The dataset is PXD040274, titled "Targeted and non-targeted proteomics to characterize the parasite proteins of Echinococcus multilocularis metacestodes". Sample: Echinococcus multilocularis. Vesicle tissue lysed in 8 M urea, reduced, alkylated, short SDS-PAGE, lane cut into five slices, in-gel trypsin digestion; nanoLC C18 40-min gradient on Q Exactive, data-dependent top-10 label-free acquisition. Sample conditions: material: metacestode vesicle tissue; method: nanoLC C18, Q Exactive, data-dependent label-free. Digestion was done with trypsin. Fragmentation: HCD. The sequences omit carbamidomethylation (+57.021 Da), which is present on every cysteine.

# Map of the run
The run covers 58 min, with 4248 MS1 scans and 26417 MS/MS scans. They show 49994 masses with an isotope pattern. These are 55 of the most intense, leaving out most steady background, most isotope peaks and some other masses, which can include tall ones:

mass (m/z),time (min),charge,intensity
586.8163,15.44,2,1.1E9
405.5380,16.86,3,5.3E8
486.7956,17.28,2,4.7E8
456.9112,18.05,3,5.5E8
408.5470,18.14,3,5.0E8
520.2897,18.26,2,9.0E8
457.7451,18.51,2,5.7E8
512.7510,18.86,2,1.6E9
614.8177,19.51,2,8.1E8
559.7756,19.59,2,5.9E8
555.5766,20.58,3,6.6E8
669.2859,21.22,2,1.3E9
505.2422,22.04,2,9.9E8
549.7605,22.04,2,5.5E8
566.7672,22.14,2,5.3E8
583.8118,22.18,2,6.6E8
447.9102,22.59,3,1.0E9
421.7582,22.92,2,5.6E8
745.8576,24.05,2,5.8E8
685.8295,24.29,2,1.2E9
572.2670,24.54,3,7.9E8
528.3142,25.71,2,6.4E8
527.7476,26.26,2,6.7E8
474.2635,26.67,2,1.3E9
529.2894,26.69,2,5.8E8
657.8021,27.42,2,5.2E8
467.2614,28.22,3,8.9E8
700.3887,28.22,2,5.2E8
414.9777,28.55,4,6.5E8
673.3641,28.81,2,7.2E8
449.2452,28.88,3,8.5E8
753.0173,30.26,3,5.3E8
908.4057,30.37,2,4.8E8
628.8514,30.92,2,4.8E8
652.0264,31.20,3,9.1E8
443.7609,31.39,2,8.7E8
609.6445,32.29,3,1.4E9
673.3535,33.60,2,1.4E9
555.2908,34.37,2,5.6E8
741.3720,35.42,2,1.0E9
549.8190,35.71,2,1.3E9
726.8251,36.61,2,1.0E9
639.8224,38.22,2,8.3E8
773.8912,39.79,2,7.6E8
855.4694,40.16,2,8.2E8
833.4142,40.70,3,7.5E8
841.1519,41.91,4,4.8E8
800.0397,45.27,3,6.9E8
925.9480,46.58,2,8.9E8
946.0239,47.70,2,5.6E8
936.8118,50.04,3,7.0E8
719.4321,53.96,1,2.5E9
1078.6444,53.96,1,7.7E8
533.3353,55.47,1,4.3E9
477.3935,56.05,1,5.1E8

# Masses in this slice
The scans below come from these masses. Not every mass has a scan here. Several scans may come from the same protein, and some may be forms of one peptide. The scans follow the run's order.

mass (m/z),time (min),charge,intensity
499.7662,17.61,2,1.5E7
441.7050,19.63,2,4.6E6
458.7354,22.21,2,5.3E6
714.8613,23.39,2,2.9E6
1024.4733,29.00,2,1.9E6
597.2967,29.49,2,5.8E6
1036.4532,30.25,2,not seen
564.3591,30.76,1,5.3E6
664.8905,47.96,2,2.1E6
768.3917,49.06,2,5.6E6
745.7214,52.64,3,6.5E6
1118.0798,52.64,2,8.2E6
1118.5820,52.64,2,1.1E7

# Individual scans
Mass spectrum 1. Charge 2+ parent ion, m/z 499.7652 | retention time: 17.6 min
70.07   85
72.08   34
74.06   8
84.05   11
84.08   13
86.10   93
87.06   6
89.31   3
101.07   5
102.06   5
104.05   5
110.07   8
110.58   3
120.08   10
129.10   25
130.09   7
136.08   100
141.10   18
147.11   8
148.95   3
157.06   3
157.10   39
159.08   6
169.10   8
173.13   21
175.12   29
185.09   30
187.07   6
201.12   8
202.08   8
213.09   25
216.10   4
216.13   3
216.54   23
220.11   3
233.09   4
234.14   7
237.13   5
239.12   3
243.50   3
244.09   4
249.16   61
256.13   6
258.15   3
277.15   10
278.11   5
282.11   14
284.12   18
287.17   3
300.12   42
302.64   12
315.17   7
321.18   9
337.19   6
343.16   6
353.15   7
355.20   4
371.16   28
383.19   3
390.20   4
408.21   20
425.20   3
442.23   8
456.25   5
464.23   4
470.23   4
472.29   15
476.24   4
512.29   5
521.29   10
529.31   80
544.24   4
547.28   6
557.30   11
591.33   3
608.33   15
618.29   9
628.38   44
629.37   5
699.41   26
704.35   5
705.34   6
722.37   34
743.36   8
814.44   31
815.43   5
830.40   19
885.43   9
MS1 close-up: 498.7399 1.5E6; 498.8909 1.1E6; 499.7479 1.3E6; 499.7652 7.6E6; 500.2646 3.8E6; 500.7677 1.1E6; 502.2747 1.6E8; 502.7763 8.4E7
Fragment ions:
- P immonium, 70.07
- V immonium, 72.08
- T immonium, 74.06
- a2, 157.10
- y1, 175.12
- b2, 185.09
- int GPT, 256.13
- b3-H2O, 282.11
- int PDA, 284.12
- b3, 300.12
- a4, 343.16
- b4-H2O, 353.15
- int VGPT, 355.20
- b4, 371.16
- int PDAV, 383.19
- a5, 442.23
- y9^2+, 456.25
- b5, 470.23
- y4, 472.29
- y5, 529.31
- y6, 628.38
- y7, 699.41
- y8, 814.44
Plausible peptides:
  SPDAVGPTVR (prob. 99%)

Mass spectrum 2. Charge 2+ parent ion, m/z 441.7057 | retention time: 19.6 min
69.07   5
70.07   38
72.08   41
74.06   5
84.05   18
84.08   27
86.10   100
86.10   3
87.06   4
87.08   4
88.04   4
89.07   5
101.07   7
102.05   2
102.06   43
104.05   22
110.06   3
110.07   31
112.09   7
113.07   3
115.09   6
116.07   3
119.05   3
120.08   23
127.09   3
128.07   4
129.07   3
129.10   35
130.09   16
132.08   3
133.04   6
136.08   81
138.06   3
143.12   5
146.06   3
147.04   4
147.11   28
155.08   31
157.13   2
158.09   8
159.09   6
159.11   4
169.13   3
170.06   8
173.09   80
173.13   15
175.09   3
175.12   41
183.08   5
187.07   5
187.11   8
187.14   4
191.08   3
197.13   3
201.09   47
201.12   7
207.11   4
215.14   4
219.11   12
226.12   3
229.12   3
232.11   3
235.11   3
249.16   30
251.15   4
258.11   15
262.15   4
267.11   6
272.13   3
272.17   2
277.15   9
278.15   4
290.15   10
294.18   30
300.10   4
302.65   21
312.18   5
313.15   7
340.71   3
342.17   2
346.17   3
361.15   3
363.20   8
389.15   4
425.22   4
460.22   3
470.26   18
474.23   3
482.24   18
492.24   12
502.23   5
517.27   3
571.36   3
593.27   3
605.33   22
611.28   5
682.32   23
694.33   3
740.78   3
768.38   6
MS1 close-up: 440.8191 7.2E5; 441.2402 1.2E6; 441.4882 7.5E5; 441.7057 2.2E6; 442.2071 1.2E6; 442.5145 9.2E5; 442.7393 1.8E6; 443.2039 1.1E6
Fragment ions:
- E-H2O immonium, 84.05
- K-NH3 immonium, 84.08
- E immonium, 102.06
- M immonium, 104.05
- F immonium, 120.08
- y1-H2O, 129.10
- y1-NH3, 130.09
- y1, 147.11
- a2, 173.09
- b2-H2O, 183.08
- b2, 201.09
- int AEG, 258.11
- y2-NH3, 277.15
- y2, 294.18
- int AEGM, 389.15
- y3, 425.22
- y4, 482.24
- y5-H2O, 593.27
- y5, 611.28
- y6, 682.32
Plausible peptides:
  AEAEGMFK (prob. 99%)

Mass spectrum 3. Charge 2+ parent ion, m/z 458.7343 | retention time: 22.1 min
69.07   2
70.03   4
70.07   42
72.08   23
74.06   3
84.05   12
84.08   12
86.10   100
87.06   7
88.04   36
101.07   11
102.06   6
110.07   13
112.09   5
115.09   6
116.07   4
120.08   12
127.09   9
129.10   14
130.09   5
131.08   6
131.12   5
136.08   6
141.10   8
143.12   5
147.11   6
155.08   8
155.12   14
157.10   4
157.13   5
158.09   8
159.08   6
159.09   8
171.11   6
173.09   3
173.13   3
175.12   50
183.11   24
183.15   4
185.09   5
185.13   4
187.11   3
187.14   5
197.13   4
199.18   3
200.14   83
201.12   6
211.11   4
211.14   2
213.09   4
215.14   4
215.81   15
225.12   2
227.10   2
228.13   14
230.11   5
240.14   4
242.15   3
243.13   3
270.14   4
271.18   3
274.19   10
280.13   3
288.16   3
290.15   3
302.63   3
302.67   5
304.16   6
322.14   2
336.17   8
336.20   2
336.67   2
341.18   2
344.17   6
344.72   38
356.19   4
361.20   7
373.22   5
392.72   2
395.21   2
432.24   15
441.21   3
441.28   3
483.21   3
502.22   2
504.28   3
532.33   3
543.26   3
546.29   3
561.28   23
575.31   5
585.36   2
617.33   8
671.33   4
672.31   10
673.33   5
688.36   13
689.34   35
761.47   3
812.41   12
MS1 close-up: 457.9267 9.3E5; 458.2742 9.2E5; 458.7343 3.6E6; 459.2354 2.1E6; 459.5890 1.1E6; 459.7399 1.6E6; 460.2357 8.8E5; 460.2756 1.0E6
Fragment ions:
- E-H2O immonium, 84.05
- L/I immonium, 86.10
- a1, 87.06
- Q immonium, 101.07
- E immonium, 102.06
- R-NH3 immonium, 112.09
- y1-NH3, 158.09
- W immonium, 159.09
- y1, 175.12
- a2, 200.14
- b2-NH3, 211.11
- b2, 228.13
- int LQ, 242.15
- y5-H2O^2+, 336.17
- y2-NH3, 344.17
- b3, 356.19
- y2, 361.20
- y3, 432.24
- y4-H2O, 543.26
- y4, 561.28
- y5-H2O, 671.33
- y5-NH3, 672.31
- y5, 689.34
Plausible peptides:
  NLQEAWR (prob. 99%)

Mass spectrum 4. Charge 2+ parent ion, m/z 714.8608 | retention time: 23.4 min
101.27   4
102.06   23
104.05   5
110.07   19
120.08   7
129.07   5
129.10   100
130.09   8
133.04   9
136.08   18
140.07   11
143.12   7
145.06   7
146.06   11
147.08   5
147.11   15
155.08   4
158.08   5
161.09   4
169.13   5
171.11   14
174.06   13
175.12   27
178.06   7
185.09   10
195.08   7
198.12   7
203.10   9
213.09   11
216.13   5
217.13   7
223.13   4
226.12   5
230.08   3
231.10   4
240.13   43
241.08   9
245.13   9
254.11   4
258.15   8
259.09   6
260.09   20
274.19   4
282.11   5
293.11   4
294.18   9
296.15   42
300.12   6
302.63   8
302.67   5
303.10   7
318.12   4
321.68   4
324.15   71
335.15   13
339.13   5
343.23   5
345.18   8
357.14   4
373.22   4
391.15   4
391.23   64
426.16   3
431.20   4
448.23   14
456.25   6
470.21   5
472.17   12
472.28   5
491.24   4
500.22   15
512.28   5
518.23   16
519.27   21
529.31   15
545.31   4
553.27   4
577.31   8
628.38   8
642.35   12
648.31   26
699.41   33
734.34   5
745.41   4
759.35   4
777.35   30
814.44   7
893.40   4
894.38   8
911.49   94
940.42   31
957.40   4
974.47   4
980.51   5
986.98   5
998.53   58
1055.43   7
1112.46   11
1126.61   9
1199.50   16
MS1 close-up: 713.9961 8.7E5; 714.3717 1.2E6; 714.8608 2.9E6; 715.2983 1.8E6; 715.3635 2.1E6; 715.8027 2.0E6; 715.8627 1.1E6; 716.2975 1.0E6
Against scan 1, the neutral mass is about 430.19 Da heavier. Shared peaks include scan 1's y1, y4, y5, y6, y7, y8 and y9^2+.
Fragment ions:
- E immonium, 102.06
- M immonium, 104.05
- a1, 146.06
- b1, 174.06
- y1, 175.12
- y2, 274.19
- int SPD-H2O, 282.11
- int SPD, 300.12
- b2, 303.10
- int EKS, 345.18
- b6-NH3^2+, 357.14
- b3, 431.20
- y9^2+, 456.25
- b9-H2O^2+, 470.21
- y4, 472.28
- b4-H2O, 500.22
- y5-NH3, 512.28
- b4, 518.23
- y5, 529.31
- y6, 628.38
- y7, 699.41
- y8, 814.44
- y9, 911.49
- b9-NH3, 940.42
- y10-H2O, 980.51
- y10, 998.53
- y11, 1126.61
Plausible peptides:
  [Acetyl]-MEKSPDAVGPTVR (prob. 99%)
Another precursor seems to contribute: ETSGDYEEALCR, charge 2, m/z 715.30; its peaks: b2 231.10, y2 335.15, y3 448.23, y4 519.27, y5 648.31, y6 777.35, y9 1112.46, y10 1199.50

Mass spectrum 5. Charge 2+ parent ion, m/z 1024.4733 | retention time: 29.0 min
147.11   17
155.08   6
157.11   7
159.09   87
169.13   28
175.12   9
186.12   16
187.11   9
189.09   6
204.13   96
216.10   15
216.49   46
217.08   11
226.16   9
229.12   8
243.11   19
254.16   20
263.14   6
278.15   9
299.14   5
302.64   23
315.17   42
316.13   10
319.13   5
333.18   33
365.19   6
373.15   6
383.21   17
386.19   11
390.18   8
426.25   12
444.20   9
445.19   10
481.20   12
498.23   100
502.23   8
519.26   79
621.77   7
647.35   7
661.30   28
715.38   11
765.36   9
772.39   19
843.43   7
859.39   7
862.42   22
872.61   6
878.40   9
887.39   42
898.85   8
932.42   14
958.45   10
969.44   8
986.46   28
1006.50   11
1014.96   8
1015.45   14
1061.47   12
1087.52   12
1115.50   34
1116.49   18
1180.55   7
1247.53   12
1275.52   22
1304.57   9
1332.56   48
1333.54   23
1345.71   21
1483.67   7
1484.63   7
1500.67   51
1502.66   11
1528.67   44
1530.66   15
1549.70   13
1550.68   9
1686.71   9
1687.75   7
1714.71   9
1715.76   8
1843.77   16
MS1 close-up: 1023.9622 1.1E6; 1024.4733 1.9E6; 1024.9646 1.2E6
Fragment ions:
- y1, 147.11
- int GP, 155.08
- W immonium, 159.09
- y2-H2O, 186.12
- y2-NH3, 187.11
- y2, 204.13
- int EV, 229.12
- b2, 254.16
- y3-H2O, 315.17
- int WE, 316.13
- y3, 333.18
- b3-H2O, 365.19
- int WEG, 373.15
- b3, 383.21
- b4-NH3, 481.20
- b4, 498.23
- y4-NH3, 502.23
- y4, 519.26
- b5, 661.30
- y6, 715.38
- y7, 772.39
- a7, 859.39
- b7, 887.39
- y8, 932.42
- b8-NH3, 969.44
- b8, 986.46
- precursor-H2O^2+, 1014.96
- precursor-NH3^2+, 1015.45
- y9, 1061.47
- b9, 1115.50
- a10, 1247.53
- b10, 1275.52
- b11, 1332.56
- a13, 1500.67
- b13, 1528.67
- y13, 1549.70
- b15, 1843.77
Plausible peptides:
  RPEDYPEVECGPVWEGK isolated at M+1 (prob. 90%)

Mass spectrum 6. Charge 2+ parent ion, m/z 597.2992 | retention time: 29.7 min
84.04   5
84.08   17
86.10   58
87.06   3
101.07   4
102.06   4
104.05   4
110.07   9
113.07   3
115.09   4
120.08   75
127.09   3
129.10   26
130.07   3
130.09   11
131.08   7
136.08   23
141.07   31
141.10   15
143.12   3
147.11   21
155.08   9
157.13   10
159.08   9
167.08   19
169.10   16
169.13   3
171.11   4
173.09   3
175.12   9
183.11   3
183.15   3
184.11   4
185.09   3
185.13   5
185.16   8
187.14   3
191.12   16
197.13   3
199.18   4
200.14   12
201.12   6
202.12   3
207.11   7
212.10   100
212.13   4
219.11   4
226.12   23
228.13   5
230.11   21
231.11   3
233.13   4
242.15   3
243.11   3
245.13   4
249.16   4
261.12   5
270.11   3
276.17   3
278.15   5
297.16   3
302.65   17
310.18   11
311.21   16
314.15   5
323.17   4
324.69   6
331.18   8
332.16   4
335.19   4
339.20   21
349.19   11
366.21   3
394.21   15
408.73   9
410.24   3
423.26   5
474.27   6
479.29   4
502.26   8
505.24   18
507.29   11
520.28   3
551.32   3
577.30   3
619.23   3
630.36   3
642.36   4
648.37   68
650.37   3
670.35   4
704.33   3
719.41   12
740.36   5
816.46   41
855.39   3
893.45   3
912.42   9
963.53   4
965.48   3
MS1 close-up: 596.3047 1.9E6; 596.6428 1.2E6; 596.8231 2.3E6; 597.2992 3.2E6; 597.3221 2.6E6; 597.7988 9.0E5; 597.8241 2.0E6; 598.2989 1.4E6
Fragment ions:
- E-H2O immonium, 84.04
- K-NH3 immonium, 84.08
- L/I immonium, 86.10
- E immonium, 102.06
- M immonium, 104.05
- y1-H2O, 129.10
- y1-NH3, 130.09
- Y immonium, 136.08
- y1, 147.11
- a2, 157.13
- b2, 185.13
- int APG, 226.12
- y2-NH3, 261.12
- int PGD, 270.11
- y2, 278.15
- a4, 311.21
- b4, 339.20
- y4-H2O, 502.26
- y9^2+, 505.24
- y4, 520.28
- y5, 577.30
- int PGDYGE, 619.23
- y6, 740.36
- y7, 855.39
- y8, 912.42
Plausible peptides:
  LAPGDYGELMK (prob. 99%)

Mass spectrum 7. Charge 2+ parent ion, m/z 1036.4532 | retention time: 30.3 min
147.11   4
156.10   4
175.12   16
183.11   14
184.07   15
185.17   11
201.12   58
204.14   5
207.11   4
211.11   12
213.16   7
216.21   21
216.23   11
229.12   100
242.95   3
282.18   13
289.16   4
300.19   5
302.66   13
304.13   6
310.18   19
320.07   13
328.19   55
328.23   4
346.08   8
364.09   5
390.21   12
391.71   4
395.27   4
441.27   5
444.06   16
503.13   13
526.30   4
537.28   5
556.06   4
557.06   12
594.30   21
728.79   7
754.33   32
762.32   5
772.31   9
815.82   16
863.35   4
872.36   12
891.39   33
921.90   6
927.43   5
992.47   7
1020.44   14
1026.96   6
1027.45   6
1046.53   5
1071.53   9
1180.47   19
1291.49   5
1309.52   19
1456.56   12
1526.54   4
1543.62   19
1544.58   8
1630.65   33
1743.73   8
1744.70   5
Fragment ions:
- y1, 175.12
- int VI-CO, 185.17
- a2, 201.12
- b2-H2O, 211.11
- int VI, 213.16
- b2, 229.12
- y2, 289.16
- a3, 300.19
- b3-H2O, 310.18
- b3, 328.19
- y3, 390.21
- b4, 441.27
- y4, 537.28
- y5, 594.30
- y11^2+, 728.79
- y6, 754.33
- y12^2+, 772.31
- y13^2+, 815.82
- y14-H2O^2+, 863.35
- y14^2+, 872.36
- y7, 891.39
- y15^2+, 921.90
- y8, 1020.44
- precursor-H2O^2+, 1026.96
- precursor-NH3^2+, 1027.45
- y9, 1180.47
- y10-H2O, 1291.49
- y10, 1309.52
- y11, 1456.56
- y12, 1543.62
- y13, 1630.65
- y14, 1743.73
Plausible peptides:
  EVVISSFECEHCGFTNR isolated at M+1 (prob. 99%)

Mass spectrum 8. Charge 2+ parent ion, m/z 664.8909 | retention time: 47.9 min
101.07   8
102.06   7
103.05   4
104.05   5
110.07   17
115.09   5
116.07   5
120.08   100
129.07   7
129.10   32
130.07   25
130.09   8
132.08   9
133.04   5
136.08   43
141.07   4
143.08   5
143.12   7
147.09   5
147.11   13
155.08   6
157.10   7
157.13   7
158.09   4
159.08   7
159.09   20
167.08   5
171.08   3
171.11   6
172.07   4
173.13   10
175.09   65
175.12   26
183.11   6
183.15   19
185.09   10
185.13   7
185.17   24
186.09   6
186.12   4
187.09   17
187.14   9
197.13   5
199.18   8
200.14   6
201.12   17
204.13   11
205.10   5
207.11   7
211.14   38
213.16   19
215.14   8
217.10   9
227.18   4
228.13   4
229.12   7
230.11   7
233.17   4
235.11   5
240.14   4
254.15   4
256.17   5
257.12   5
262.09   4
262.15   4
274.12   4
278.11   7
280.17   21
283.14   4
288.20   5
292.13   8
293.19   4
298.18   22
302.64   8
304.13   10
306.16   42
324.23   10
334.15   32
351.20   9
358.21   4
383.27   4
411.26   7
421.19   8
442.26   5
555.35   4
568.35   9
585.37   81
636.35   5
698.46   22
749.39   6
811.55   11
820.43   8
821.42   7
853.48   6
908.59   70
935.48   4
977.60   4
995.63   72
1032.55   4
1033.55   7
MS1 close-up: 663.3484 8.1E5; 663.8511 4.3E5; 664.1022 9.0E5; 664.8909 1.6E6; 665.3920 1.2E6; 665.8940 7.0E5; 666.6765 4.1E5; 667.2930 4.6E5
Fragment ions:
- F immonium, 120.08
- y1-NH3, 158.09
- W immonium, 159.09
- y1, 175.12
- y2, 262.15
- int SPL-H2O, 280.17
- y5^2+, 293.19
- int SPL, 298.18
- a2, 306.16
- int PLI, 324.23
- b2, 334.15
- y3-NH3, 358.21
- int SPLI, 411.26
- b3, 421.19
- y5-NH3, 568.35
- y5, 585.37
- y6, 698.46
- y7, 811.55
- y8, 908.59
- y9, 995.63
Plausible peptides:
  FWSPLIPLISR (prob. 99%)

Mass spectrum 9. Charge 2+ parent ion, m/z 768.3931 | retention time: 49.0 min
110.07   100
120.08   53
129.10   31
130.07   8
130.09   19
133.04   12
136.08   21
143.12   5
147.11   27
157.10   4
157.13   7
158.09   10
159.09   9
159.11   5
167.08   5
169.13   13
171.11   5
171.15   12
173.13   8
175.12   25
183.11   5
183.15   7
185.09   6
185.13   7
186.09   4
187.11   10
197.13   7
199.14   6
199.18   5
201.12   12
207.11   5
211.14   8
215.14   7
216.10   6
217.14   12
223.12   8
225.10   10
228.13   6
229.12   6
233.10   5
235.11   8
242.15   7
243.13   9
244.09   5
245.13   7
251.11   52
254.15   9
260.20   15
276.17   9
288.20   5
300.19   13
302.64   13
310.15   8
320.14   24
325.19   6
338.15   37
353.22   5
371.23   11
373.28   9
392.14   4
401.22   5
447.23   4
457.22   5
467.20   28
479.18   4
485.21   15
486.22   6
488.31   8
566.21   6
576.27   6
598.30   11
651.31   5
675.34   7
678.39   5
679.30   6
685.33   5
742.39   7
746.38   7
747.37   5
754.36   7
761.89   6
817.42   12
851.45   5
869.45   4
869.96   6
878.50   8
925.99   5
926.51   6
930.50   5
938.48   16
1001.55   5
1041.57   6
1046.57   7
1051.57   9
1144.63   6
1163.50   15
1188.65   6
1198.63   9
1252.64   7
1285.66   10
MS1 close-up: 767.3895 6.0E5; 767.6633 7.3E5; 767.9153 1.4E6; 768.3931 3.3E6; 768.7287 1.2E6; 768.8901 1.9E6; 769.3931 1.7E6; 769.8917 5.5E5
Fragment ions:
- H immonium, 110.07
- F immonium, 120.08
- y1-H2O, 129.10
- y1-NH3, 130.09
- y1, 147.11
- int IS-CO, 173.13
- int IS-H2O, 183.11
- int IS, 201.12
- int SF-CO, 207.11
- a2, 223.12
- int HS, 225.10
- int DL, 229.12
- int SF, 235.11
- b2, 251.11
- y2, 260.20
- a3, 310.15
- b3-H2O, 320.14
- b3, 338.15
- y3, 373.28
- int FED, 392.14
- a4, 457.22
- b4-H2O, 467.20
- int SFED, 479.18
- b4, 485.21
- y4, 488.31
- b5, 598.30
- b6, 685.33
- b7-H2O, 754.36
- y7, 851.45
- y8, 938.48
- y9, 1051.57
- b10, 1163.50
- y10, 1198.63
- y11, 1285.66
Plausible peptides:
  [Acetyl]-AHSFISSFEDLLK (prob. 99%)

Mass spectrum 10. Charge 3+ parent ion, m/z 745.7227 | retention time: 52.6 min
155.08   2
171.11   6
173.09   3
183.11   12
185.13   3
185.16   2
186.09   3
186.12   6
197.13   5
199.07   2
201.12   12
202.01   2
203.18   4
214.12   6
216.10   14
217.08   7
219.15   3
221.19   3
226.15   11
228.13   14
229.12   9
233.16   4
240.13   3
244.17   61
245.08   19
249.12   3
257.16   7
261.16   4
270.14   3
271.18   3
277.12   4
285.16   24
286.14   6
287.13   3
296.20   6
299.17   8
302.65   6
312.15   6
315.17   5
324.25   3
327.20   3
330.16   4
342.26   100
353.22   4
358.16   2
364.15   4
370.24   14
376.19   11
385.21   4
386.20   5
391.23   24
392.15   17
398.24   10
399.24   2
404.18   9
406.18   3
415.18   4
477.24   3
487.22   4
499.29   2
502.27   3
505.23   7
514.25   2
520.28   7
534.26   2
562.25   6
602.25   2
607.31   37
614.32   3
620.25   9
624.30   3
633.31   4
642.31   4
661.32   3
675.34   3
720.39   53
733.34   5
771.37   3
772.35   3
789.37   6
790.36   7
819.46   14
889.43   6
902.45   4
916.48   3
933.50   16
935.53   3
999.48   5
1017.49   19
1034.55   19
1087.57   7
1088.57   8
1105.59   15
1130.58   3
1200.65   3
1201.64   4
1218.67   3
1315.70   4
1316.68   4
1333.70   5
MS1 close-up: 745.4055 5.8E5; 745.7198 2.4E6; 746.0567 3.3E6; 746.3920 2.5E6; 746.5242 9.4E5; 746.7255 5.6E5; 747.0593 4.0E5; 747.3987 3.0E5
Fragment ions:
- int AT-H2O, 155.08
- int AV, 171.11
- int AT, 173.09
- int LS-H2O, 183.11
- int IA, 185.13
- int NV-CO, 186.12
- int SE-H2O, 199.07
- int LS, 201.12
- int NV, 214.12
- int TN, 216.10
- int SE, 217.08
- y2-H2O, 226.15
- b3, 228.13
- int ID, 229.12
- int FL-CO, 233.16
- y2, 244.17
- int DE, 245.08
- int EF-CO, 249.12
- a4, 257.16
- int FL, 261.16
- int EF, 277.12
- b4, 285.16
- int ATN, 287.13
- int LSE-H2O, 312.15
- int TNV, 315.17
- int NVL, 327.20
- int LSE, 330.16
- int IDE, 358.16
- int SEF, 364.15
- a5, 370.24
- int FLD, 376.19
- int VGID, 385.21
- int ATNV, 386.20
- y3, 391.23
- int DEF, 392.15
- b5, 398.24
- int GIDE, 415.18
- int LSEF, 477.24
- y4-H2O, 502.27
- int IDEF, 505.23
- y4, 520.28
- y5, 607.31
- a7, 614.32
- b7-H2O, 624.30
- b7, 642.31
- y6, 720.39
- b8-H2O, 771.37
- b8, 789.37
- y7, 819.46
- b9, 902.45
- y8-NH3, 916.48
- y8, 933.50
- b10-H2O, 999.48
- b10, 1017.49
- y9, 1034.55
- y10-H2O, 1087.57
- y10-NH3, 1088.57
- y10, 1105.59
- b11, 1130.58
- y11-H2O, 1200.65
- y11-NH3, 1201.64
- y11, 1218.67
- y12-H2O, 1315.70
- y12-NH3, 1316.68
- y12, 1333.70
Plausible peptides:
  GAVGIDEFLDIATNVLSEFPK (prob. 99%)

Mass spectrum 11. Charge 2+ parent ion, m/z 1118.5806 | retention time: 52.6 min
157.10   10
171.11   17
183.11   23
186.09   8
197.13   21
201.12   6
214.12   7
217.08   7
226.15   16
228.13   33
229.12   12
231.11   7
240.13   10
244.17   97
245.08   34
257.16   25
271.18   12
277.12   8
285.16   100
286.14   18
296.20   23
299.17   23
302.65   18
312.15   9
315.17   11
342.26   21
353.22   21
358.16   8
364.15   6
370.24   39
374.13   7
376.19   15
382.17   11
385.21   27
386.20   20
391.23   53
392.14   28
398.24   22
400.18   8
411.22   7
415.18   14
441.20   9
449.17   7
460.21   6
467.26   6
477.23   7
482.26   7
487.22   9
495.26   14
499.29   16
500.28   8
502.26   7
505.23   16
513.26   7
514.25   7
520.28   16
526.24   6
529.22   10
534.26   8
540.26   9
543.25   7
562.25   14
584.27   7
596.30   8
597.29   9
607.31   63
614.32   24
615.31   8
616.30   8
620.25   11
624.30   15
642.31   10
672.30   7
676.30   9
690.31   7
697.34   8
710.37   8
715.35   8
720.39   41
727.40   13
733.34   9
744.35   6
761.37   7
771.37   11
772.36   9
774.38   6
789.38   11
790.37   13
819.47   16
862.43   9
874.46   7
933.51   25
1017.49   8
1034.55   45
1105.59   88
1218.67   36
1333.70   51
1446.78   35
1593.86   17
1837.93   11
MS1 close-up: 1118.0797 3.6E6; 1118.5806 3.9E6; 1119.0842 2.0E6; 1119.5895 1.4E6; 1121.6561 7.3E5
Fragment ions:
- int VG, 157.10
- int AV, 171.11
- int LS-H2O, 183.11
- int LS, 201.12
- int NV, 214.12
- int SE, 217.08
- y2-H2O, 226.15
- b3, 228.13
- int ID, 229.12
- y2, 244.17
- int DE, 245.08
- a4, 257.16
- int EF, 277.12
- b4, 285.16
- int TNV, 315.17
- int IDE, 358.16
- int SEF, 364.15
- a5, 370.24
- int DEF-H2O, 374.13
- int FLD, 376.19
- int VGID, 385.21
- int ATNV, 386.20
- y3, 391.23
- int DEF, 392.14
- b5, 398.24
- int GIDE, 415.18
- int LSEF, 477.23
- b6-H2O, 495.26
- y4-H2O, 502.26
- int IDEF, 505.23
- b6, 513.26
- y4, 520.28
- y5, 607.31
- a7, 614.32
- b7-H2O, 624.30
- b7, 642.31
- y6, 720.39
- b8-H2O, 771.37
- b8, 789.38
- y7, 819.47
- y8, 933.51
- b10, 1017.49
- y9, 1034.55
- y10, 1105.59
- y11, 1218.67
- y12, 1333.70
- y13, 1446.78
- y14, 1593.86
- y16, 1837.93
Plausible peptides:
  GAVGIDEFLDIATNVLSEFPK isolated at M+1 (prob. 99%)

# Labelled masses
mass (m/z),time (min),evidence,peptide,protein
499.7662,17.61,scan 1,SPDAVGPTVR,Zinc finger protein ZPR1 (A0A068XU65)
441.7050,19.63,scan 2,AEAEGMFK,Sarcoplasmic calcium binding protein (A0A087W0L2)
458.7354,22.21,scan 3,NLQEAWR,Sarcoplasmic calcium binding protein (A0A087W0L2)
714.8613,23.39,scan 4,[Acetyl]-MEKSPDAVGPTVR,Zinc finger protein ZPR1 (A0A068XU65)
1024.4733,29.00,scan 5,RPEDYPEVECGPVWEGK isolated at M+1,Sarcoplasmic calcium binding protein (A0A087W0L2)
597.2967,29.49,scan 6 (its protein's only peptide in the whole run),LAPGDYGELMK,Microtubule associated protein xmap215 (A0A087W255) (rests on one peptide)
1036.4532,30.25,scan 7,EVVISSFECEHCGFTNR isolated at M+1,Zinc finger protein ZPR1 (A0A068XU65)
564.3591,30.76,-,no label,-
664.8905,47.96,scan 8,FWSPLIPLISR,Endo beta n-acetylglucosaminidase (A0A068Y1Z3)
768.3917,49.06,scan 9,[Acetyl]-AHSFISSFEDLLK,Endo beta n-acetylglucosaminidase (A0A068Y1Z3)
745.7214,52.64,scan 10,GAVGIDEFLDIATNVLSEFPK,Sarcoplasmic calcium binding protein (A0A087W0L2)
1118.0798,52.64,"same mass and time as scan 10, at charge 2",GAVGIDEFLDIATNVLSEFPK,Sarcoplasmic calcium binding protein (A0A087W0L2)
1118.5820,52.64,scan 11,GAVGIDEFLDIATNVLSEFPK isolated at M+1,Sarcoplasmic calcium binding protein (A0A087W0L2)

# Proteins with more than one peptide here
- Scans 1, 4 and 7: 3 peptides of Zinc finger protein ZPR1 (EmuJ_001174200, A0A068XU65). These scans cover residues 1-13 and 51-67 of its 434 residues.
- Scans 2, 3, 5, 10 and 11: 4 peptides of Sarcoplasmic calcium binding protein (EmuJ_000184100, A0A087W0L2). These scans cover residues 36-56, 200-216, 329-335 and 339-346 of its 396 residues.
- Scans 8 and 9: 2 peptides of Endo beta n-acetylglucosaminidase (EmuJ_000434910, A0A068Y1Z3). These scans cover residues 2-14 and 315-325 of its 553 residues.